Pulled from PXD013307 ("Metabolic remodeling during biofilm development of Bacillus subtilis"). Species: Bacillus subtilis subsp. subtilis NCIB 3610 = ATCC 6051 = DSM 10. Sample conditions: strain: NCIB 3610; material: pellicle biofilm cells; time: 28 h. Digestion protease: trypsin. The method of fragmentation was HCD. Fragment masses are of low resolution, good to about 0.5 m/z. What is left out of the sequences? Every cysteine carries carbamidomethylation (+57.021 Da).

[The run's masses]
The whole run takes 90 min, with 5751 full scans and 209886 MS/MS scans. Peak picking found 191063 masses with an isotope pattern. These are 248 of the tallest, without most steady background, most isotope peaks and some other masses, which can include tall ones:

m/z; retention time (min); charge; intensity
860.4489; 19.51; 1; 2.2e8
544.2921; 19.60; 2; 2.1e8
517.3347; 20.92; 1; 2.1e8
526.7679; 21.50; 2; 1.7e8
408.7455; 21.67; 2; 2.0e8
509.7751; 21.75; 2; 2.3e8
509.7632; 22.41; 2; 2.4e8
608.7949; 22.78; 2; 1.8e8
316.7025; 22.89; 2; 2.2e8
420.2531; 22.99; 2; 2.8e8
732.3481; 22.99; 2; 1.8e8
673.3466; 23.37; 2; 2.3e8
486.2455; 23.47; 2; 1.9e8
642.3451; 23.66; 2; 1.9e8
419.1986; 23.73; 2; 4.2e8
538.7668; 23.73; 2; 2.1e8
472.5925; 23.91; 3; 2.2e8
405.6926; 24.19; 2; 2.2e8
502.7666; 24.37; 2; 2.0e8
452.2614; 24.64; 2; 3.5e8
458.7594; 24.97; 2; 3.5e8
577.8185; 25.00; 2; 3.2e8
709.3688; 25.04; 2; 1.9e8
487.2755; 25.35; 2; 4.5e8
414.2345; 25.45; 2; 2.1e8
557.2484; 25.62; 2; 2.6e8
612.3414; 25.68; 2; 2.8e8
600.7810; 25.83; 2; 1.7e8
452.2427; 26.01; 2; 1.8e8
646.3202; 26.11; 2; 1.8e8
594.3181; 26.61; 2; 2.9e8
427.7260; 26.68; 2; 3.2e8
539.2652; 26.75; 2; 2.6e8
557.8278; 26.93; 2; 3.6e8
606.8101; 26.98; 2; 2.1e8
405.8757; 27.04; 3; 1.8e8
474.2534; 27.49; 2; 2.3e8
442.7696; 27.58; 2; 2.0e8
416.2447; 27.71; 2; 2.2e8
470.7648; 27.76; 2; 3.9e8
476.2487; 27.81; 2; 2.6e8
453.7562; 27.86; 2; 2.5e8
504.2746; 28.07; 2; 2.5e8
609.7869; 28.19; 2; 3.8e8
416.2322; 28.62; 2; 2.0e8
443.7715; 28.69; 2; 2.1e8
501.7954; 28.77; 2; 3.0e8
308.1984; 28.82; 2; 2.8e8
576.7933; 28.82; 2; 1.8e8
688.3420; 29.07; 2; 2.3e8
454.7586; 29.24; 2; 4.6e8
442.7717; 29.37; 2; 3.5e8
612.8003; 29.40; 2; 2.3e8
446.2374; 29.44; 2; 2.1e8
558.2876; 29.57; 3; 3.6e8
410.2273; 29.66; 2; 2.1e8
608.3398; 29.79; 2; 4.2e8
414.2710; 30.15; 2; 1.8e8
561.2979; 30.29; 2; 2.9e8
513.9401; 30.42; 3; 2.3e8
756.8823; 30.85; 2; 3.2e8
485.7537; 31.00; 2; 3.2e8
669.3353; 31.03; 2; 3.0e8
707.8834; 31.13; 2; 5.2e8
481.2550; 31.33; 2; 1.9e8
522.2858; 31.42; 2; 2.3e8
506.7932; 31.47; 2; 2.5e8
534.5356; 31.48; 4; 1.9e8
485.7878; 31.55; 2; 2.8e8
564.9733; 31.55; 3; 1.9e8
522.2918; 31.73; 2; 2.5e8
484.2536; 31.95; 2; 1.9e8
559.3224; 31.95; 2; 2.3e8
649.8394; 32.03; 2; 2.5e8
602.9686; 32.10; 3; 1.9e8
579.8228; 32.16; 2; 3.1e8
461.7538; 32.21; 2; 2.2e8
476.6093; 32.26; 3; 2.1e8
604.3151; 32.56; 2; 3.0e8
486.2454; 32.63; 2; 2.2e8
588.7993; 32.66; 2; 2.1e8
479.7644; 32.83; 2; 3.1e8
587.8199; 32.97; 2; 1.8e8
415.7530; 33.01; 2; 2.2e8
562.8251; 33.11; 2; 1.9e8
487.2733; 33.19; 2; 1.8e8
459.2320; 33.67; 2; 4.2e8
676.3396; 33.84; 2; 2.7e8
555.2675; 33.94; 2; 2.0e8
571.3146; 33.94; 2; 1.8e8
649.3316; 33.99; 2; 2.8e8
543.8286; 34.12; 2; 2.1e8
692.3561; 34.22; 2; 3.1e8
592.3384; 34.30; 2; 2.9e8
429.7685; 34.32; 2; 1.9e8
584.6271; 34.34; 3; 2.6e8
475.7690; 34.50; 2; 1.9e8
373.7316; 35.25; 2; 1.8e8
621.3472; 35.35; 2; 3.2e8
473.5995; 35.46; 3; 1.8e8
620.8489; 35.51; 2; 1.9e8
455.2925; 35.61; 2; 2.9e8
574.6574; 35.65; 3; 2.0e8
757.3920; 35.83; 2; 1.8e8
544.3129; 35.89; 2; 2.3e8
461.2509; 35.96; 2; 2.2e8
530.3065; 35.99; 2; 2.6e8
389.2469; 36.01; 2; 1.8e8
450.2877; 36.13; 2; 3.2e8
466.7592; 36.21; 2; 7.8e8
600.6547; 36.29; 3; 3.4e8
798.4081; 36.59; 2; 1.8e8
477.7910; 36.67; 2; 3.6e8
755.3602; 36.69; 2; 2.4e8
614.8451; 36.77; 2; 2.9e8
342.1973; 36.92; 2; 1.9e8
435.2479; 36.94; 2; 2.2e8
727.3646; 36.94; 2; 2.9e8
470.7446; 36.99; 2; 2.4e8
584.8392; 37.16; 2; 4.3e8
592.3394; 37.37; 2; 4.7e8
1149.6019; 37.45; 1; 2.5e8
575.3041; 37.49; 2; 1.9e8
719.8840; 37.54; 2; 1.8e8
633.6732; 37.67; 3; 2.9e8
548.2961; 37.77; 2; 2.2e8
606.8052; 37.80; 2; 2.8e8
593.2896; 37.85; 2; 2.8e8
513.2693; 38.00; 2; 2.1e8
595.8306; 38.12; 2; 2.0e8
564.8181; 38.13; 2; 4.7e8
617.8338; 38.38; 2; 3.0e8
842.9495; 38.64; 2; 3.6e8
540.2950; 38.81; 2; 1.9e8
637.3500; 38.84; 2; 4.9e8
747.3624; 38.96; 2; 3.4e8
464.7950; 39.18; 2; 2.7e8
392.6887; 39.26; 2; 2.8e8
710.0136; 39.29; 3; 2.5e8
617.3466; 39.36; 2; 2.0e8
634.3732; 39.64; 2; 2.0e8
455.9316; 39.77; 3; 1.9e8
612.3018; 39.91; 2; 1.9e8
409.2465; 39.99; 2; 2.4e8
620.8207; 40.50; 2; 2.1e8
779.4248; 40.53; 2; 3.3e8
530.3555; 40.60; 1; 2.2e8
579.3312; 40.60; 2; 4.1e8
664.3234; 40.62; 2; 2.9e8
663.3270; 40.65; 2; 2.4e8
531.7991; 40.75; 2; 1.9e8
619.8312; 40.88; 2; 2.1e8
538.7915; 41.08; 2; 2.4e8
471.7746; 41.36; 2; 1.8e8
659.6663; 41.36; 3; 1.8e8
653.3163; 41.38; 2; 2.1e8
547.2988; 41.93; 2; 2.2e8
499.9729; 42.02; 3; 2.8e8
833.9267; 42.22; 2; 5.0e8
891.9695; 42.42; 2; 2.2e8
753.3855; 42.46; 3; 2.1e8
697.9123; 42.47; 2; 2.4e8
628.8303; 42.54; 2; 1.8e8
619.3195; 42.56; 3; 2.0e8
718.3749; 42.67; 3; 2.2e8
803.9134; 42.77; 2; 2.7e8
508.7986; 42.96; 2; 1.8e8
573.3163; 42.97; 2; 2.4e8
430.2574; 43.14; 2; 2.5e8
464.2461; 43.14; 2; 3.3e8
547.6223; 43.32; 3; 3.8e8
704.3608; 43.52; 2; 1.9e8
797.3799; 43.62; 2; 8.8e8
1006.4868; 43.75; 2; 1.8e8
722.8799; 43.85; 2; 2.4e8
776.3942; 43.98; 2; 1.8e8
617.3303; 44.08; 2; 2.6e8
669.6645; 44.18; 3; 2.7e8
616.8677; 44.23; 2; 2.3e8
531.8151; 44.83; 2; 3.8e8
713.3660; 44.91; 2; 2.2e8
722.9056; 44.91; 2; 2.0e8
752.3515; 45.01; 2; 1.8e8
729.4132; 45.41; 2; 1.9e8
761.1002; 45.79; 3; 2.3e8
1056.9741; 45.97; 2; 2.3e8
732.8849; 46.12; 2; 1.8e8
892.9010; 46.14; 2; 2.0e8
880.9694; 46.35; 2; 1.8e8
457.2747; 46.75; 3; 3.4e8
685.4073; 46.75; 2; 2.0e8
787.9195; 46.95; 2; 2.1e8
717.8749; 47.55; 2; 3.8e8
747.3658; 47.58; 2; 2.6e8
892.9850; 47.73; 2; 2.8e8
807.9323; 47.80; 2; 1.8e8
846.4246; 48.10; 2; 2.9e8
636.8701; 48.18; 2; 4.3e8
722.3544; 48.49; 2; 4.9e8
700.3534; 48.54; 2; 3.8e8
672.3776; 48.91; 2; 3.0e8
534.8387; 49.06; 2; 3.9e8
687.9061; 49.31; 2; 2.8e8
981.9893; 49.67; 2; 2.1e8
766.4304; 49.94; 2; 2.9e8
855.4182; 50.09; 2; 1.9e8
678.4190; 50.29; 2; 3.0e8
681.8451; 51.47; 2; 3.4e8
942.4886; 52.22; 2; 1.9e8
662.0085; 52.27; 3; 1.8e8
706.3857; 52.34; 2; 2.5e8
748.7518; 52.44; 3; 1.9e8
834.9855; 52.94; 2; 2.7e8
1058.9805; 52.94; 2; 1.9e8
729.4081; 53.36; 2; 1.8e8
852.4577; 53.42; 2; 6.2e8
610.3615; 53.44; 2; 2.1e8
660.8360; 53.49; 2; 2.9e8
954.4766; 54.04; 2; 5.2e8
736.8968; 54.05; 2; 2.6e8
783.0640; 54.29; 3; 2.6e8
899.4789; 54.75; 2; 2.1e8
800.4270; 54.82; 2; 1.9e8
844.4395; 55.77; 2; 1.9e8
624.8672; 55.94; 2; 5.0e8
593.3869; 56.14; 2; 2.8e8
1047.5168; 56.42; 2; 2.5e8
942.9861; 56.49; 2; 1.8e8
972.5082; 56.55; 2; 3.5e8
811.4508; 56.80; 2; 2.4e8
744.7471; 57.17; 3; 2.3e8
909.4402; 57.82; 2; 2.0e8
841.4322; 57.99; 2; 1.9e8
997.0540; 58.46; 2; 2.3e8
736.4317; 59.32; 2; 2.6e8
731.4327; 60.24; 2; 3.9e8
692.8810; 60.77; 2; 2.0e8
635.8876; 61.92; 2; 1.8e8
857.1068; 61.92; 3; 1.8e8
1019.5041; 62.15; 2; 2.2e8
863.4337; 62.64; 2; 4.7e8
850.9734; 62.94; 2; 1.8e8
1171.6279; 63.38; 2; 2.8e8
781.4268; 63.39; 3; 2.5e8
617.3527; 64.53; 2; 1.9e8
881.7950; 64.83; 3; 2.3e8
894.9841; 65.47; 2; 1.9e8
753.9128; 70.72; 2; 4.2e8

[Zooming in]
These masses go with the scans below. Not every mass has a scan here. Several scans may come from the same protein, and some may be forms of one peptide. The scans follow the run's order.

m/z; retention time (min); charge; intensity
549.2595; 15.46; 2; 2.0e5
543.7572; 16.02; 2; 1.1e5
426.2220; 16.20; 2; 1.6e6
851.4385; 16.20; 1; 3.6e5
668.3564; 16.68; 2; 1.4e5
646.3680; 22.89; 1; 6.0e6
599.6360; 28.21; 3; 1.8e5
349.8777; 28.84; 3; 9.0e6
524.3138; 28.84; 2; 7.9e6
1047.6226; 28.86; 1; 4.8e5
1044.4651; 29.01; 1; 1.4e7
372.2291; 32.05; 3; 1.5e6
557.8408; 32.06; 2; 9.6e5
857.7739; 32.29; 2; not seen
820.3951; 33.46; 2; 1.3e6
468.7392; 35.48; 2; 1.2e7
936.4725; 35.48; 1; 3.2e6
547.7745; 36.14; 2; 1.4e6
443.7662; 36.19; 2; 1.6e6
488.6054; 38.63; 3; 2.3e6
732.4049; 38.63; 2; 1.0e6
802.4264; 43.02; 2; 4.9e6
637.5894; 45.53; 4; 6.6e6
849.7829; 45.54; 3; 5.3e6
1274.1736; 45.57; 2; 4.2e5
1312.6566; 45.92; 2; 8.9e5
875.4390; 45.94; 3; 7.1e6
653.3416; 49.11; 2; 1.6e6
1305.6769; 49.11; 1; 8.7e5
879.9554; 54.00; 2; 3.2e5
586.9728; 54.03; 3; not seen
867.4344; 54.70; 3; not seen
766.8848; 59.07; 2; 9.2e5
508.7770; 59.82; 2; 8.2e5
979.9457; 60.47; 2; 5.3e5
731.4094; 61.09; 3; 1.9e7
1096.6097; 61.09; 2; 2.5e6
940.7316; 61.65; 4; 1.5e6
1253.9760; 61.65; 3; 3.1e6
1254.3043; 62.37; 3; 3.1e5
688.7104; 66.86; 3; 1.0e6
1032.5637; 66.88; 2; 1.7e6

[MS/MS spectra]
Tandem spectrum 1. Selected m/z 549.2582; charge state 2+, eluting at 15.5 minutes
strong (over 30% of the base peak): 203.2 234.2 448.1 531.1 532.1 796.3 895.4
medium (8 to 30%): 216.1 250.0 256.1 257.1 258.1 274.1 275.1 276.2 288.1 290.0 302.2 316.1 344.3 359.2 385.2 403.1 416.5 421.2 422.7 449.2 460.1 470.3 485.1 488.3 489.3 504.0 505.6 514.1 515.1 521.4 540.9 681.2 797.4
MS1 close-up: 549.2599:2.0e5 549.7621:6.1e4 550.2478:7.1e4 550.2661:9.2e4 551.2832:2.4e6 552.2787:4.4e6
Peak identities:
ion	m/z
y2	275.1
y5	681.2
y6	796.3
y7	895.4
y7^2+	448.1
y8^2+	505.6
b2	203.2
b3	302.2
y2-NH3	258.1
y3-NH3	421.2
a3	274.1
y6 isotope	797.4
Sequences that fit:
#1 SDVDENYKK (99%)

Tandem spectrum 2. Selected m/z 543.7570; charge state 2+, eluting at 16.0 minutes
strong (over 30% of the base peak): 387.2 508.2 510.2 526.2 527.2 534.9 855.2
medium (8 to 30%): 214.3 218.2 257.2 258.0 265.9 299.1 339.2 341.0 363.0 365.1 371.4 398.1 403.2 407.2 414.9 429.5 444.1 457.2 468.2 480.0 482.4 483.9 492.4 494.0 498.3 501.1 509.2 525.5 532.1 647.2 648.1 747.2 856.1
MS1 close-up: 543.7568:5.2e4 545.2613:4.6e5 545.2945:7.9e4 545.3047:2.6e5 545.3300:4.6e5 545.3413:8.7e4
Peak identities: none made
Sequences that fit: unknown

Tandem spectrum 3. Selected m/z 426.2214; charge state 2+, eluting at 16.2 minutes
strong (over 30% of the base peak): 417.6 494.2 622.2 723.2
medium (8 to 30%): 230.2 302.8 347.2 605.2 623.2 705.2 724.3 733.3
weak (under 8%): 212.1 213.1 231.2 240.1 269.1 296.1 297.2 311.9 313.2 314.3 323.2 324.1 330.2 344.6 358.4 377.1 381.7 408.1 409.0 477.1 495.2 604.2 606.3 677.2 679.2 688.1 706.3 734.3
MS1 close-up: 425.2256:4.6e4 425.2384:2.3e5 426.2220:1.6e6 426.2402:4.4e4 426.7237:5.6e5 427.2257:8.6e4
Peak identities:
ion	m/z
y3	347.2
y4	494.2
y5	622.2
y6	723.2
b2	230.2
b6	677.2
y5-H2O	604.2
y5-NH3	605.2
y5-H2O^2+	302.8
y6-H2O	705.2
b2-H2O	212.1
p-H2O^2+	417.6
y4 isotope	495.2
y5-NH3 isotope	606.3
y5 isotope	623.2
y6 isotope	724.3
Sequences that fit:
#1 KTQFGDR (99%)

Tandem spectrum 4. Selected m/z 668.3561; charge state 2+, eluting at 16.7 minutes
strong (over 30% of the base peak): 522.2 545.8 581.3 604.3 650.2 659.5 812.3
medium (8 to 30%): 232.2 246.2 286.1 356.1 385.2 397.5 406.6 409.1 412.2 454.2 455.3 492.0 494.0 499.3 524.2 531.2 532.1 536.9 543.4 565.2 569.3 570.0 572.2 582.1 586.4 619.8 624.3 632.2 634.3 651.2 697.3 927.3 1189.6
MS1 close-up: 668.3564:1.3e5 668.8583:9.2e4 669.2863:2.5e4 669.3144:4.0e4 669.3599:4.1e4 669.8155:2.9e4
Peak identities:
ion	m/z
y2	246.2
y3	409.1
y4	524.2
b3	356.1
b4	455.3
b5	569.3
b6	697.3
b7	812.3
b8	927.3
b10	1189.6
b9^2+ or y9-H2O^2+	545.8
p-H2O^2+	659.5
Sequences that fit:
#1 ARQVNKDDYVK (99%)

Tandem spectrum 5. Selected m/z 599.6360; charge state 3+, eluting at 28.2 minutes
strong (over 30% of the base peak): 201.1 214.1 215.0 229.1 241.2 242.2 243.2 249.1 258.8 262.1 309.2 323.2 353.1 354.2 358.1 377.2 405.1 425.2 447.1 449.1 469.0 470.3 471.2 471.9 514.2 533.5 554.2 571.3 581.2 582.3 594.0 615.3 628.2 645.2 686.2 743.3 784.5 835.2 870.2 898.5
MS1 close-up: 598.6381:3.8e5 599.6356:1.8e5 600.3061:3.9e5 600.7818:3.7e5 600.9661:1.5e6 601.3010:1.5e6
Peak identities:
ion	m/z
y2	262.1
y3	377.2
y4	514.2
y5	615.3
y6	686.2
y15^2+	835.2
b2	242.2
a2	214.1
Sequences that fit:
#1 QLLNGHYTAIATHDDK (99%)

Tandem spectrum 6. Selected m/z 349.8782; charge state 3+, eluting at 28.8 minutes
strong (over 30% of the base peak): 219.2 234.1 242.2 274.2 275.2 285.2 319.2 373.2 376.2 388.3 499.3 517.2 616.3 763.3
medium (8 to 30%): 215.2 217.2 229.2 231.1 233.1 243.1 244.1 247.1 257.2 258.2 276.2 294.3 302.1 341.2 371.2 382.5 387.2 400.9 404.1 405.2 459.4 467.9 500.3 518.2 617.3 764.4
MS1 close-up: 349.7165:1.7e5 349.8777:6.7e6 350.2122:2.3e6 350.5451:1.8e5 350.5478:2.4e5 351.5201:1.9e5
Peak identities:
ion	m/z
y2	275.2
y3	388.3
y4	517.2
y5	616.3
y6	763.3
y6^2+	382.5
y8^2+	467.9
b3	285.2
b7^2+	387.2
y4 isotope	518.2
y5 isotope	617.3
y6 isotope	764.4
Sequences that fit:
#1 IGNFVEIKK (99%)

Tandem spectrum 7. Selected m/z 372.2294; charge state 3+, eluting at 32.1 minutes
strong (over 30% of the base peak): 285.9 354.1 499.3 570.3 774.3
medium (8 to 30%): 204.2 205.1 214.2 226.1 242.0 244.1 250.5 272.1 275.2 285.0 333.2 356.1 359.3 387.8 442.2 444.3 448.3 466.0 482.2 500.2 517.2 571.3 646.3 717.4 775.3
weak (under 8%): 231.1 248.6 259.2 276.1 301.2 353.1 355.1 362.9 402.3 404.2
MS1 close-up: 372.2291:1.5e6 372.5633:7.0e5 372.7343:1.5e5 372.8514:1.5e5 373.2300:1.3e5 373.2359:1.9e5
Peak identities:
ion	m/z
y3	402.3
y4	499.3
y5	570.3
y5^2+	285.9
y6	717.4
y6^2+	359.3
y7	774.3
y7^2+	387.8
y9^2+	466.0
b3	242.0
y4-NH3	482.2
a3	214.2
y4 isotope	500.2
y5 isotope	571.3
y7 isotope	775.3
Sequences that fit:
#1 ALGVGFAPVRK (99%)

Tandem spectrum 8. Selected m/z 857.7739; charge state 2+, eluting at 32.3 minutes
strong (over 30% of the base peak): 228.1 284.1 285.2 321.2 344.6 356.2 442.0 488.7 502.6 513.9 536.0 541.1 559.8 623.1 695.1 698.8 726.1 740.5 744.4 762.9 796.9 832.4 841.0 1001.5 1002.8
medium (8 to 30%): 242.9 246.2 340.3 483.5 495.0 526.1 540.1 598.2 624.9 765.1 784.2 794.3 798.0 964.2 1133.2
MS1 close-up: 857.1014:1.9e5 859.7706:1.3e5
Peak identities: none made
Sequences that fit: unassigned

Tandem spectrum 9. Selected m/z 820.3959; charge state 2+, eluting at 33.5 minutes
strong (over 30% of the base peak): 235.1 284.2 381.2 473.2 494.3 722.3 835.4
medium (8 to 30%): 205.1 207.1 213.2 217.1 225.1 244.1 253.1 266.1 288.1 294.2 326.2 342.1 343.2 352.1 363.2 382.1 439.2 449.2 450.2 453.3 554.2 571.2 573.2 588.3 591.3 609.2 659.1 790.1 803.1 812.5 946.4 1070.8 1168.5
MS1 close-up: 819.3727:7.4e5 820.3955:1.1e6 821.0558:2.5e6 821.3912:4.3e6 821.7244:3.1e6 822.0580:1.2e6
Peak identities: none made
Sequences that fit: unidentified

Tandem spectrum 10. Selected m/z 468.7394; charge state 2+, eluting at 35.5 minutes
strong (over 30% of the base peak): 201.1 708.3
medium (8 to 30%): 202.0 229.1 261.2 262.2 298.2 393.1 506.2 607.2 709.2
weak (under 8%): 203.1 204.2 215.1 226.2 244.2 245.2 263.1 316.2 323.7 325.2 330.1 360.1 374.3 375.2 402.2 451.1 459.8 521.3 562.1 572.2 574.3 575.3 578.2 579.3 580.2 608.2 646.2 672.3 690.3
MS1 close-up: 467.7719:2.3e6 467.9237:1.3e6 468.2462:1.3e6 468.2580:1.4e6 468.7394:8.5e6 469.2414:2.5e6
Peak identities:
ion	m/z
y2	262.2
y3	393.1
y4	506.2
y5	607.2
y6	708.3
b2	229.1
b3	330.1
y2-H2O	244.2
y6-H2O	690.3
a2	201.1
y5 isotope	608.2
y6 isotope	709.2
Sequences that fit:
#1 DITTLMDK (99%)

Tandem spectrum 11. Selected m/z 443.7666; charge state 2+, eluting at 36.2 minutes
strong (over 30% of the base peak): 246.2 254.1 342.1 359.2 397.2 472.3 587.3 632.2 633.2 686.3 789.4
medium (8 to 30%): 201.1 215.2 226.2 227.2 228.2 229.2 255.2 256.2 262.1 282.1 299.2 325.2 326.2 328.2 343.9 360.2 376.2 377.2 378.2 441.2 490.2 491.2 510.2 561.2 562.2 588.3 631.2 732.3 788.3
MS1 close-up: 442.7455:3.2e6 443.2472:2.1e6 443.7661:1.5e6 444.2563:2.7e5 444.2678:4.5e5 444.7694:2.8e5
Peak identities:
ion	m/z
y2	246.2
y3	359.2
y4	472.3
y5	587.3
y6	686.3
y6^2+	343.9
b2	201.1
y3-NH3	342.1
b3-H2O	282.1
b5-H2O	510.2
y3 isotope	360.2
y5 isotope	588.3
Sequences that fit:
#1 EAVDLLVK (99%)

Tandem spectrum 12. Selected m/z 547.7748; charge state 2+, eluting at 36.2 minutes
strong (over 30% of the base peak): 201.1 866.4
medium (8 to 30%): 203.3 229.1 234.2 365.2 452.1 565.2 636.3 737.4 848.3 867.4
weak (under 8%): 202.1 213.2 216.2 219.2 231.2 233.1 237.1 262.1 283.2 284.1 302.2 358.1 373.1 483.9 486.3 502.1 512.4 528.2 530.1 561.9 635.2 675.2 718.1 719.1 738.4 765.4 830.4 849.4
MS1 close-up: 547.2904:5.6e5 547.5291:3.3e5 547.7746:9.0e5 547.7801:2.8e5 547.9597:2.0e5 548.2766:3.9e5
Peak identities:
ion	m/z
y2	234.2
y3	365.2
y4	452.1
y5	565.2
y5^2+	283.2
y6	636.3
y7	737.4
y8	866.4
b2	229.1
b3	358.1
b5	530.1
y2-H2O	216.2
b5-H2O	512.4
a2	201.1
y7 isotope	738.4
y8 isotope	867.4
Sequences that fit:
#1 DIETALSMSK (99%)

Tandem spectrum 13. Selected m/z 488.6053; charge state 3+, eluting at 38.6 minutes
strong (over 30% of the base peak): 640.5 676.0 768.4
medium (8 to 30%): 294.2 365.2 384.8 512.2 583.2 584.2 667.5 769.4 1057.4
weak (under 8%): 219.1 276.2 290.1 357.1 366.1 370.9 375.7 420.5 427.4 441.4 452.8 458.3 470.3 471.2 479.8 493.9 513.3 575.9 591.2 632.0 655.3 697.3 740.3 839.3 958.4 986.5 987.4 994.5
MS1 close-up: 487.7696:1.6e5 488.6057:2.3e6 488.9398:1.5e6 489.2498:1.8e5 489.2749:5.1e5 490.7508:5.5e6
Peak identities:
ion	m/z
y2	294.2
y3	365.2
y4	512.2
y5	583.2
y9	994.5
y10^2+	575.9
y11^2+	640.5
y12^2+	676.0
b4	470.3
b7	768.4
b7^2+	384.8
b8^2+	441.4
y2-H2O	276.2
b7-H2O^2+	375.7
y3 isotope	366.1
y4 isotope	513.3
y5 isotope	584.2
b7 isotope	769.4
Sequences that fit:
#1 LAERPSNIAFAFK (99%)

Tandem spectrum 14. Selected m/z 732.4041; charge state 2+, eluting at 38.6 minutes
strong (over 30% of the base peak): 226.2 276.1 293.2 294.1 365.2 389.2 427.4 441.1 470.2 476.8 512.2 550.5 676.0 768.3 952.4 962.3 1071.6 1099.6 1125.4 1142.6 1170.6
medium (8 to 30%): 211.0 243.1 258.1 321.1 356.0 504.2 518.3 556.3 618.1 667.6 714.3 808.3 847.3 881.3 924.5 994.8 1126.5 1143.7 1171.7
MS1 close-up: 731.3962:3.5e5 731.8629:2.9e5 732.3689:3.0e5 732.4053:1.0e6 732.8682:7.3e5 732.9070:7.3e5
Same neutral mass as scan 13, in a different charge state and at about the same time. Recurring here: scan 13's b4, b7, y2, y3, y4 and y12^2+.
Peak identities:
ion	m/z
y2	294.1
y3	365.2
y4	512.2
y12^2+	676.0
b4	470.2
b7	768.3
b9	952.4
b9^2+	476.8
b10	1099.6
b11	1170.6
y2-H2O	276.1
a9	924.5
b11 isotope	1171.7
Sequences that fit:
#1 LAERPSNIAFAFK (99%)

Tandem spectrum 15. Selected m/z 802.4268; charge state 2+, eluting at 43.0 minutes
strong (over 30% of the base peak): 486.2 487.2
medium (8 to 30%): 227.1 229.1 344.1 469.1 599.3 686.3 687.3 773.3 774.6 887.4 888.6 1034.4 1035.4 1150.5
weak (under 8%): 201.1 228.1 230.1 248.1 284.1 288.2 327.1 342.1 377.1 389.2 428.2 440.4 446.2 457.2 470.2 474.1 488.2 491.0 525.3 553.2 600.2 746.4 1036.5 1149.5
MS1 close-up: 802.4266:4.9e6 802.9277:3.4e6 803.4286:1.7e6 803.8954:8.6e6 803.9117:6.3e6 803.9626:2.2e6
Peak identities:
ion	m/z
y2	288.2
y3	389.2
y4	486.2
y5	599.3
y6	686.3
y7	773.3
y8	887.4
y9	1034.4
y10	1149.5
b2	227.1
b3	284.1
y4-NH3	469.1
b6-NH3	553.2
Sequences that fit:
#1 IIGGNDFNSSIPTIR (99%)

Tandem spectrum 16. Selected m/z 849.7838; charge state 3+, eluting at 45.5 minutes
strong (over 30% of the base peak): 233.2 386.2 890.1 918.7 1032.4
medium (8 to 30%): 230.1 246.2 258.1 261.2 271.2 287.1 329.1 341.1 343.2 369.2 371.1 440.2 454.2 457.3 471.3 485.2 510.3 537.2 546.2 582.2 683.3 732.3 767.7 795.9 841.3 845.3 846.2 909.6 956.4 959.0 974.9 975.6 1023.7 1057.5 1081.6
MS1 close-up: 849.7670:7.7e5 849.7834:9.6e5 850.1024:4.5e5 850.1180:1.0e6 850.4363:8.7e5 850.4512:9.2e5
Peak identities:
ion	m/z
y2	246.2
y5	546.2
y8	845.3
y10	1057.5
y13^2+	732.3
y15^2+	841.3
y16^2+	890.1
y17^2+	918.7
y18^2+	974.9
y19^2+	1032.4
y20^2+	1081.6
b3	271.2
b4	386.2
b5	485.2
y4-H2O	471.3
y17-H2O^2+	909.6
b4-NH3	369.2
b6-NH3	582.2
y8 isotope	846.2
Sequences that fit:
#1 VGNDVNIGPFAHIRPDSVIGNEVK (99%)

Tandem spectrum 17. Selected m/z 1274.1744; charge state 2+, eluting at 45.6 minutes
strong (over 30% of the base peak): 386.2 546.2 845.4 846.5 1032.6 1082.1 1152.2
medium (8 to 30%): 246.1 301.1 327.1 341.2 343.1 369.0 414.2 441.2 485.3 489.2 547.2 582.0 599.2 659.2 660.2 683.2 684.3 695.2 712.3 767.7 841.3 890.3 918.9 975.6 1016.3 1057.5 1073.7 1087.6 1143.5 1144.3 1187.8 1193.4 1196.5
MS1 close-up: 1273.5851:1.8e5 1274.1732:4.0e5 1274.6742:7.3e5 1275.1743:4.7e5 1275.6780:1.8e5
The same neutral mass as scan 16, in a different charge state and at about the same time. Shared peaks include scan 16's b4, y2, y5, y8, y10 and y17^2+.
Peak identities:
ion	m/z
y2	246.1
y4	489.2
y5	546.2
y6	659.2
y8	845.4
y10	1057.5
y17^2+	918.9
b4	386.2
b6	599.2
b7	712.3
b4-NH3	369.0
b7-NH3	695.2
y11-NH3 or y22^2+	1196.5
y6 isotope	660.2
y8 isotope	846.5
Sequences that fit:
#1 VGNDVNIGPFAHIRPDSVIGNEVK (99%)

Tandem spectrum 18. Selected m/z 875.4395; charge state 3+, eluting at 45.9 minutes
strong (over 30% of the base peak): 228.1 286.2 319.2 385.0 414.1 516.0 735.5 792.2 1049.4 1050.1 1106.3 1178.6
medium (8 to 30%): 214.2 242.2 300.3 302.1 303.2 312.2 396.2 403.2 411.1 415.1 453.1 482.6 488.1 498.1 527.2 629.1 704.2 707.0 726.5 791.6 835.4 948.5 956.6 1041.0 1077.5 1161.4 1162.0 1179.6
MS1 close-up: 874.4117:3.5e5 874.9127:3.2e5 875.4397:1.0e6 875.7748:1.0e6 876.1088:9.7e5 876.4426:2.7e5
Peak identities:
ion	m/z
y3	319.2
y8	835.4
y9	948.5
y10	1077.5
y11	1178.6
y13^2+	707.0
y14^2+	735.5
y15^2+	792.2
y18^2+	956.6
y20^2+	1049.4
y21^2+	1106.3
b3	286.2
b4	414.1
b5	527.2
y3-NH3	302.1
y14-H2O^2+	726.5
b4-H2O	396.2
y20-NH3^2+ or y20-H2O^2+	1041.0
b4 isotope	415.1
y11 isotope	1179.6
Sequences that fit:
#1 GEVQIGEDTIIGPHTEIMNSAIGSR (99%)

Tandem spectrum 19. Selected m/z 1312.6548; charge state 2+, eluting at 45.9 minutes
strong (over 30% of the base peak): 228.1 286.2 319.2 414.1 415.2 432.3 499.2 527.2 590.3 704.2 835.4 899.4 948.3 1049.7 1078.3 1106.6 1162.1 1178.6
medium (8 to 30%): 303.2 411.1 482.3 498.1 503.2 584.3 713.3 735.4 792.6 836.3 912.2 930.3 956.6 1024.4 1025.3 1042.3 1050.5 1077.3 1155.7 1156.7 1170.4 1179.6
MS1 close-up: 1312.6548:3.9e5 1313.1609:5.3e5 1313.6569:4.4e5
The same neutral mass as scan 18, in a different charge state and at about the same time. Shared peaks include scan 18's y3, y8, y9, y10, y11, y14^2+, y18^2+ and y20^2+.
Peak identities:
ion	m/z
y3	319.2
y4	432.3
y5	503.2
y6	590.3
y7	704.2
y8	835.4
y9	948.3
y10	1077.3
y11	1178.6
y14^2+	735.4
y17^2+	899.4
y18^2+	956.6
y20^2+	1049.7
b3	286.2
b4	414.1
b5	527.2
b6	584.3
b7	713.3
b11	1155.7
b9-NH3	912.2
b10-H2O	1024.4
a5	499.2
y8 isotope	836.3
b11 isotope	1156.7
y11 isotope	1179.6
Sequences that fit:
#1 GEVQIGEDTIIGPHTEIMNSAIGSR (99%)

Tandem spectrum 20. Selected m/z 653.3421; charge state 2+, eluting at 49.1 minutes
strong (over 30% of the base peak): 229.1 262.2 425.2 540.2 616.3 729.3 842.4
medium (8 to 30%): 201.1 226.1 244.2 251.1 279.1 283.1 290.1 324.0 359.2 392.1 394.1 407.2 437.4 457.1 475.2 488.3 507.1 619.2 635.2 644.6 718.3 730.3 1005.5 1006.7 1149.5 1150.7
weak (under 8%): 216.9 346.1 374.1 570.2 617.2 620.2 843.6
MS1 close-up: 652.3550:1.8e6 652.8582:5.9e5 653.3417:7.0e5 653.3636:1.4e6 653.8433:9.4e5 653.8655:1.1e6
Peak identities:
ion	m/z
y2	244.2
y3	407.2
y5	619.2
y6	718.3
b3	374.1
b4	475.2
y2-H2O	226.1
b4-H2O	457.1
b5-H2O	570.2
a3	346.1
p-H2O^2+	644.6
y5 isotope	620.2
Sequences that fit:
#1 (pyro)-QYVTIVPDYPK (99%)

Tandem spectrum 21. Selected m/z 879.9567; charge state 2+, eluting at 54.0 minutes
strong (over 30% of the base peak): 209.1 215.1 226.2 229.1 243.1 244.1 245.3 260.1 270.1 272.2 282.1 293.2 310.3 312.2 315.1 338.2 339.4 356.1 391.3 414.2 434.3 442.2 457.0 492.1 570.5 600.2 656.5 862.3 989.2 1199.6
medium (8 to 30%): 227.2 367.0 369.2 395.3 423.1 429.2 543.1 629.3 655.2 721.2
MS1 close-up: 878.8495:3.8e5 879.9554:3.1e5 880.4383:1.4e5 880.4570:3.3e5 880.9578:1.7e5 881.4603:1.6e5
Peak identities:
ion	m/z
y2	310.3
y5	655.2
b2	243.1
b3	356.1
b5	600.2
y3-H2O	423.1
b3-H2O	338.2
a2	215.1
y10-H2O^2+ or y10-NH3^2+	629.3
Sequences that fit:
#1 NKLEDYDILTLMKY (90%)

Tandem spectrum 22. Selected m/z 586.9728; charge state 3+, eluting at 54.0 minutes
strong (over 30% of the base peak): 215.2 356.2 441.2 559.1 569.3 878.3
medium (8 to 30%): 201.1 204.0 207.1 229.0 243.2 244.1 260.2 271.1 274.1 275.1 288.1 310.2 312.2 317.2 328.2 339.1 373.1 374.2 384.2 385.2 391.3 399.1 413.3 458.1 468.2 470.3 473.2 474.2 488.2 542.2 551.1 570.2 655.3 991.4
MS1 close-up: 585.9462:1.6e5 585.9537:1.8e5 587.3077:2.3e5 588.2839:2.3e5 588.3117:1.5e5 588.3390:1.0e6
Same neutral mass as scan 21, at another charge and at about the same time. The peaks in common include that scan's b3, y2 and y5.
Peak identities:
ion	m/z
y2	310.2
y3	441.2
y5	655.3
b3	356.2
b7	878.3
b8	991.4
b4-NH3	468.2
a2	215.2
b2 or b4^2+	243.2
a3 or y5^2+	328.2
Sequences that fit:
#1 NKLEDYDILTLMKY (98%)

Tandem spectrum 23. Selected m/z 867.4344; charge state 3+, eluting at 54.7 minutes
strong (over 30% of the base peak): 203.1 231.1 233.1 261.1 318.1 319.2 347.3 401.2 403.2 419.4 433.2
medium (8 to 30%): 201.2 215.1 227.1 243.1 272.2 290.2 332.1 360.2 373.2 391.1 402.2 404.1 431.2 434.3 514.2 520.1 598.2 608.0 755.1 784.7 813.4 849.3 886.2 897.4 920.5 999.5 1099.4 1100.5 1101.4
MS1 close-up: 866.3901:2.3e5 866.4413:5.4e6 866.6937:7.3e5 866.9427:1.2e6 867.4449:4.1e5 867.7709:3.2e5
Peak identities:
ion	m/z
y3	347.3
y7	784.7
y8	897.4
y15^2+	813.4
y17^2+	920.5
b2	231.1
b3	360.2
b4	520.1
a2	203.1
a3	332.1
Sequences that fit:
#1 TEECIQTIATIADQELNSHVSLK (90%)

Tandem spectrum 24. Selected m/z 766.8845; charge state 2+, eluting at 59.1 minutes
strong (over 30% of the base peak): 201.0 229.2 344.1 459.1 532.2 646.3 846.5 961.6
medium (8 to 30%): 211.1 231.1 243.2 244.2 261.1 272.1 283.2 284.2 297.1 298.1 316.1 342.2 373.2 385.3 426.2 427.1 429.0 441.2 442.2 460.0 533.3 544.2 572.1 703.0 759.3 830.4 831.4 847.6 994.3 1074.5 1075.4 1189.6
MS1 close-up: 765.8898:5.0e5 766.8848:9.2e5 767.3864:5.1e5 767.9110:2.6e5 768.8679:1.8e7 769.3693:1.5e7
Peak identities:
ion	m/z
y4	532.2
y5	646.3
y6	759.3
y7	846.5
y8	961.6
y9	1074.5
y10	1189.6
b2	229.2
b3	344.1
b4	459.1
b5	572.1
b2-H2O	211.1
b4-H2O	441.2
a2	201.0
a3	316.1
a5	544.2
b4 isotope	460.0
y4 isotope	533.3
y7 isotope	847.6
y9 isotope	1075.4
Sequences that fit:
#1 DIDDLDSLNPFLR (99%)

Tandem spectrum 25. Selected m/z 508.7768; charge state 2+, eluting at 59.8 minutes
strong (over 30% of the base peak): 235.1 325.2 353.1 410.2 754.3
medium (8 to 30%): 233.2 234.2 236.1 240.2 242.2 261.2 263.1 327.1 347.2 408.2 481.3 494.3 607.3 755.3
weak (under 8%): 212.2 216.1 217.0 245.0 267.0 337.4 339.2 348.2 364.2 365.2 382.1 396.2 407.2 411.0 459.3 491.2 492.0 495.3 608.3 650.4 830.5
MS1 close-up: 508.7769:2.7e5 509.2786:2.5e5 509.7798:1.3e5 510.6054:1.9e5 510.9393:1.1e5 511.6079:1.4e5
Peak identities:
ion	m/z
y2	234.2
y3	347.2
y4	494.3
y5	607.3
y6	754.3
b2	263.1
b3	410.2
y2-H2O	216.1
y2-NH3	217.0
b2-H2O	245.0
a2	235.1
a3	382.1
b3 isotope	411.0
y5 isotope	608.3
y6 isotope	755.3
Sequences that fit:
#1 DFFLFLSK (99%)

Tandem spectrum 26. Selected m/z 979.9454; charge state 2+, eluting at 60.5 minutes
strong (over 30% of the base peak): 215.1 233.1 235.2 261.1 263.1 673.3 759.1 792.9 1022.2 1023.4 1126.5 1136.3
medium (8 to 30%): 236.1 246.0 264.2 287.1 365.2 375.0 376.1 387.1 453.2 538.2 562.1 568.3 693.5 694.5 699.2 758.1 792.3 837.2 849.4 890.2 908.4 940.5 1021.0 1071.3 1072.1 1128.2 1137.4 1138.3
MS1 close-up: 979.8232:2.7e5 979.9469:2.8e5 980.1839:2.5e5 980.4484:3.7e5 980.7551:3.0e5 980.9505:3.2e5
Peak identities:
ion	m/z
y3	453.2
y5	673.3
y7	1022.2
y12^2+	792.3
b2	263.1
b3	376.1
b6	693.5
a2	235.2
y7 isotope	1023.4
Sequences that fit:
#1 VYLPYGEDWYGYFMR (99%)

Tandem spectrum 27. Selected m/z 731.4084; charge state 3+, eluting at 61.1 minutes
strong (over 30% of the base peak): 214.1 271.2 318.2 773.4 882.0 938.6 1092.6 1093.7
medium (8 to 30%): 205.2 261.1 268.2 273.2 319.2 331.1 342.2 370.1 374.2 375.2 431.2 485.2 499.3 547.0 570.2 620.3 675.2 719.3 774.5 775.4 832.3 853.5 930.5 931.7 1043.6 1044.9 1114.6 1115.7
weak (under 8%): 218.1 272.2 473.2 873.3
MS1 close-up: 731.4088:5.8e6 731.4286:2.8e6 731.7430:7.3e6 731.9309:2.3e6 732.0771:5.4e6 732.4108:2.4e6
Peak identities:
ion	m/z
y4	499.3
y5	570.2
y9	930.5
y10	1043.6
y11	1114.6
y13^2+	675.2
y15^2+	773.4
b2	205.2
b3	318.2
b4	431.2
a6	620.3
y11 isotope	1115.7
Sequences that fit:
#1 GFIIGCPVAYALGVGFAPVRK (99%)

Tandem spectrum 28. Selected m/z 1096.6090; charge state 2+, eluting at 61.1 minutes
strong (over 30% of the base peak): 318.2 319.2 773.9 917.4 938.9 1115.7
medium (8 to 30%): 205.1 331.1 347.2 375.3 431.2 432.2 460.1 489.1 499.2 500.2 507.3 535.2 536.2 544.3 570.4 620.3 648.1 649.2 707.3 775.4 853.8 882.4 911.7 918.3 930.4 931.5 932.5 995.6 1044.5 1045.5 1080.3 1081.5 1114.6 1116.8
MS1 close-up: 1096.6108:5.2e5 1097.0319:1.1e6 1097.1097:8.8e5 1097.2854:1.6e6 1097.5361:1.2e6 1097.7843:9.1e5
The same neutral mass as scan 27, in a different charge state and at about the same time. Recurring here: that scan's b2, b3, b4, y4, y5, y9 and y11.
Peak identities:
ion	m/z
y4	499.2
y5	570.4
y9	930.4
y11	1114.6
b2	205.1
b3	318.2
b4	431.2
b6	648.1
a5	460.1
a6	620.3
Sequences that fit:
#1 GFIIGCPVAYALGVGFAPVRK (90%)

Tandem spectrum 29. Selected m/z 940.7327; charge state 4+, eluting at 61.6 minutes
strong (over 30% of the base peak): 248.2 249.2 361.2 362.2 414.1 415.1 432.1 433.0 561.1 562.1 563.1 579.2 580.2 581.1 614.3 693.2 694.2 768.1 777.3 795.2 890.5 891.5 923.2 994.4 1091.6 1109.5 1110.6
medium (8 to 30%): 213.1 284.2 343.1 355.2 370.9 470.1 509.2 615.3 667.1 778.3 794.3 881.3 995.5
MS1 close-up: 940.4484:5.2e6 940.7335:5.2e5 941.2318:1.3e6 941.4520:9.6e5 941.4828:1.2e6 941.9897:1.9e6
Peak identities:
ion	m/z
y6	614.3
y7	777.3
y8	890.5
y18^2+	923.2
b6	667.1
b8	881.3
b9	994.4
b10	1109.5
y6 isotope	615.3
y7 isotope	778.3
y8 isotope	891.5
b9 isotope	995.5
b10 isotope	1110.6
Sequences that fit:
#1 HMQNGVTLIDPMNTYISPDAVIGSDTVIYPGTVIK (90%)

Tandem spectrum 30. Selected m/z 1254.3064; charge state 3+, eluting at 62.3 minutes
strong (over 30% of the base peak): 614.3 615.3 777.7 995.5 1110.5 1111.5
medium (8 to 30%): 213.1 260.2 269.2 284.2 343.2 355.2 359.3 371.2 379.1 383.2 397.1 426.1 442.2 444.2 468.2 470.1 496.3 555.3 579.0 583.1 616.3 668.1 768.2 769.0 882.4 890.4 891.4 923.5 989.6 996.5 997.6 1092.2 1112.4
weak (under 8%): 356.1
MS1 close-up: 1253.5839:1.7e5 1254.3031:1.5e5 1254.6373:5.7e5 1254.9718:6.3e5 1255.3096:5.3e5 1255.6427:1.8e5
Compared with scan 29, the neutral mass is about 1.00 Da heavier. Recurring here: scan 29's y6, y8 and y18^2+.
Peak identities:
ion	m/z
y2	260.2
y3	359.3
y6	614.3
y8	890.4
y9	989.6
y18^2+	923.5
b2	269.2
b3	397.1
b6	668.1
b8	882.4
b9	995.5
b10	1110.5
b3-H2O	379.1
y4-H2O or b8^2+	442.2
b14^2+ or y7	777.7
y6 isotope	615.3
b9 isotope	996.5
b10 isotope	1111.5
Sequences that fit:
#1 HMQN(deam)GVTLIDPMNTYISPDAVIGSDTVIYPGTVIK (80%)
#2 another sequence or form (20%)

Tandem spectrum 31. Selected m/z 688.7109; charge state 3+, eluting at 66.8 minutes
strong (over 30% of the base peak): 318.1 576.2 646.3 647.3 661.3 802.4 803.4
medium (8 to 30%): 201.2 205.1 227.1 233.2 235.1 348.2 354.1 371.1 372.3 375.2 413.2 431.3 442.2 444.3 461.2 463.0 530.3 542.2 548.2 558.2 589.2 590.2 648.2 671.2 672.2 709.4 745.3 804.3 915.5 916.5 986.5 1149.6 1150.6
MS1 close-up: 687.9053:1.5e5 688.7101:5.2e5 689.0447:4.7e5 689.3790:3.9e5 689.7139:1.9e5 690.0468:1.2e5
Against scan 27, the neutral mass is about 128.09 Da lighter. Recurring here: that scan's b2, b3 and b4. Shifted by that mass: that scan's y4 to 371.1 (y3 here), y5 to 442.2 (y4 here), y9 to 802.4 (y8 here), y10 to 915.5 (y9 here), y11 to 986.5 (y10 here).
Peak identities:
ion	m/z
y3	371.1
y4	442.2
y5	589.2
y6	646.3
y8	802.4
y9	915.5
y10	986.5
b2	205.1
b3	318.1
b4	431.3
y3-NH3	354.1
b4-H2O	413.2
b7 or y7	745.3
y11 or b11	1149.6
y6 isotope	647.3
y8 isotope	803.4
y9 isotope	916.5
Sequences that fit:
#1 GFIIGCPVAYALGVGFAPVR (99%)

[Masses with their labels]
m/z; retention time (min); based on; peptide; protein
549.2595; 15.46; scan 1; SDVDENYKK; putB
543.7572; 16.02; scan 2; unknown; -
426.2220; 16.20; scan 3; KTQFGDR; glmU
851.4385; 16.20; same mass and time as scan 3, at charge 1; KTQFGDR; glmU
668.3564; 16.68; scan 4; ARQVNKDDYVK; glmU
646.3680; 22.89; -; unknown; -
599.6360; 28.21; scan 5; QLLNGHYTAIATHDDK; putB
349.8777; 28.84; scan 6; IGNFVEIKK; glmU
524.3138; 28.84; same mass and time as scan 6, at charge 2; IGNFVEIKK; glmU
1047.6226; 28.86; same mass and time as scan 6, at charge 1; IGNFVEIKK; glmU
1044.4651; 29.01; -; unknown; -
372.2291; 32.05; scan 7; ALGVGFAPVRK; apt
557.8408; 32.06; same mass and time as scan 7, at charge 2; ALGVGFAPVRK; apt
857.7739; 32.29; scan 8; unknown; -
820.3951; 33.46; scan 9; unknown; -
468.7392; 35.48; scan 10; DITTLMDK; apt
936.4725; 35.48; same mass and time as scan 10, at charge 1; DITTLMDK; apt
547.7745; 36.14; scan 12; DIETALSMSK; sufU
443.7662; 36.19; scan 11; EAVDLLVK; Metal-sensitive transcriptional regulator (A0A063XAZ7)
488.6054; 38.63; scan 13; LAERPSNIAFAFK; putB
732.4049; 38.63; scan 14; LAERPSNIAFAFK; putB
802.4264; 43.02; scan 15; IIGGNDFNSSIPTIR; putB
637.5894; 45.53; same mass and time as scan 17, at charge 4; VGNDVNIGPFAHIRPDSVIGNEVK; glmU
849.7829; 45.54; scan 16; VGNDVNIGPFAHIRPDSVIGNEVK; glmU
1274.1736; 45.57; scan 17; VGNDVNIGPFAHIRPDSVIGNEVK; glmU
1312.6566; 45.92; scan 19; GEVQIGEDTIIGPHTEIMNSAIGSR; glmU
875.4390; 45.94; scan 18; GEVQIGEDTIIGPHTEIMNSAIGSR; glmU
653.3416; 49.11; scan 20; (pyro)-QYVTIVPDYPK; apt
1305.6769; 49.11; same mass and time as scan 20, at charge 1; (pyro)-QYVTIVPDYPK; apt
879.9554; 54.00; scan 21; NKLEDYDILTLMKY; apt
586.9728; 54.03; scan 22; NKLEDYDILTLMKY; apt
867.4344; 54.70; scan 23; TEECIQTIATIADQELNSHVSLK; putB
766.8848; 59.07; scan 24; DIDDLDSLNPFLR; putB
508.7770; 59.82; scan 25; DFFLFLSK; putB
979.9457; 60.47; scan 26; VYLPYGEDWYGYFMR; putB
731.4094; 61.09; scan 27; GFIIGCPVAYALGVGFAPVRK; apt
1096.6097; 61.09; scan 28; GFIIGCPVAYALGVGFAPVRK; apt
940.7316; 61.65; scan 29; HMQNGVTLIDPMNTYISPDAVIGSDTVIYPGTVIK; glmU
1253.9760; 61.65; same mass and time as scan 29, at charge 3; HMQNGVTLIDPMNTYISPDAVIGSDTVIYPGTVIK; glmU
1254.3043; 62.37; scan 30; HMQN(deam)GVTLIDPMNTYISPDAVIGSDTVIYPGTVIK (uncertain); glmU, if the peptide is right
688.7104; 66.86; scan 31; GFIIGCPVAYALGVGFAPVR; apt
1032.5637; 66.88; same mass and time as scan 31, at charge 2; GFIIGCPVAYALGVGFAPVR; apt

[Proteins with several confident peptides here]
- Scans 1, 5, 13, 14, 15, 23, 24, 25 and 26: 8 peptides of Proline dehydrogenase 2 (putB, P94390). These scans cover residues 5-12, 32-46, 74-96, 168-180, 198-206, 211-226, 270-284 and 286-298 of its 303 residues.
- Scans 3, 4, 6, 16, 17, 18, 19 and 29: 6 peptides of Bifunctional protein GlmU (glmU, P14192). These scans cover residues 248-307, 320-358 and 441-451 of its 456 residues. Scan 30 may belong here too.
- Scans 7, 10, 20, 21, 22, 27, 28 and 31: 6 peptides of Adenine phosphoribosyltransferase (apt, O34443). These scans cover residues 5-15, 22-29, 59-79 and 157-170 of its 170 residues.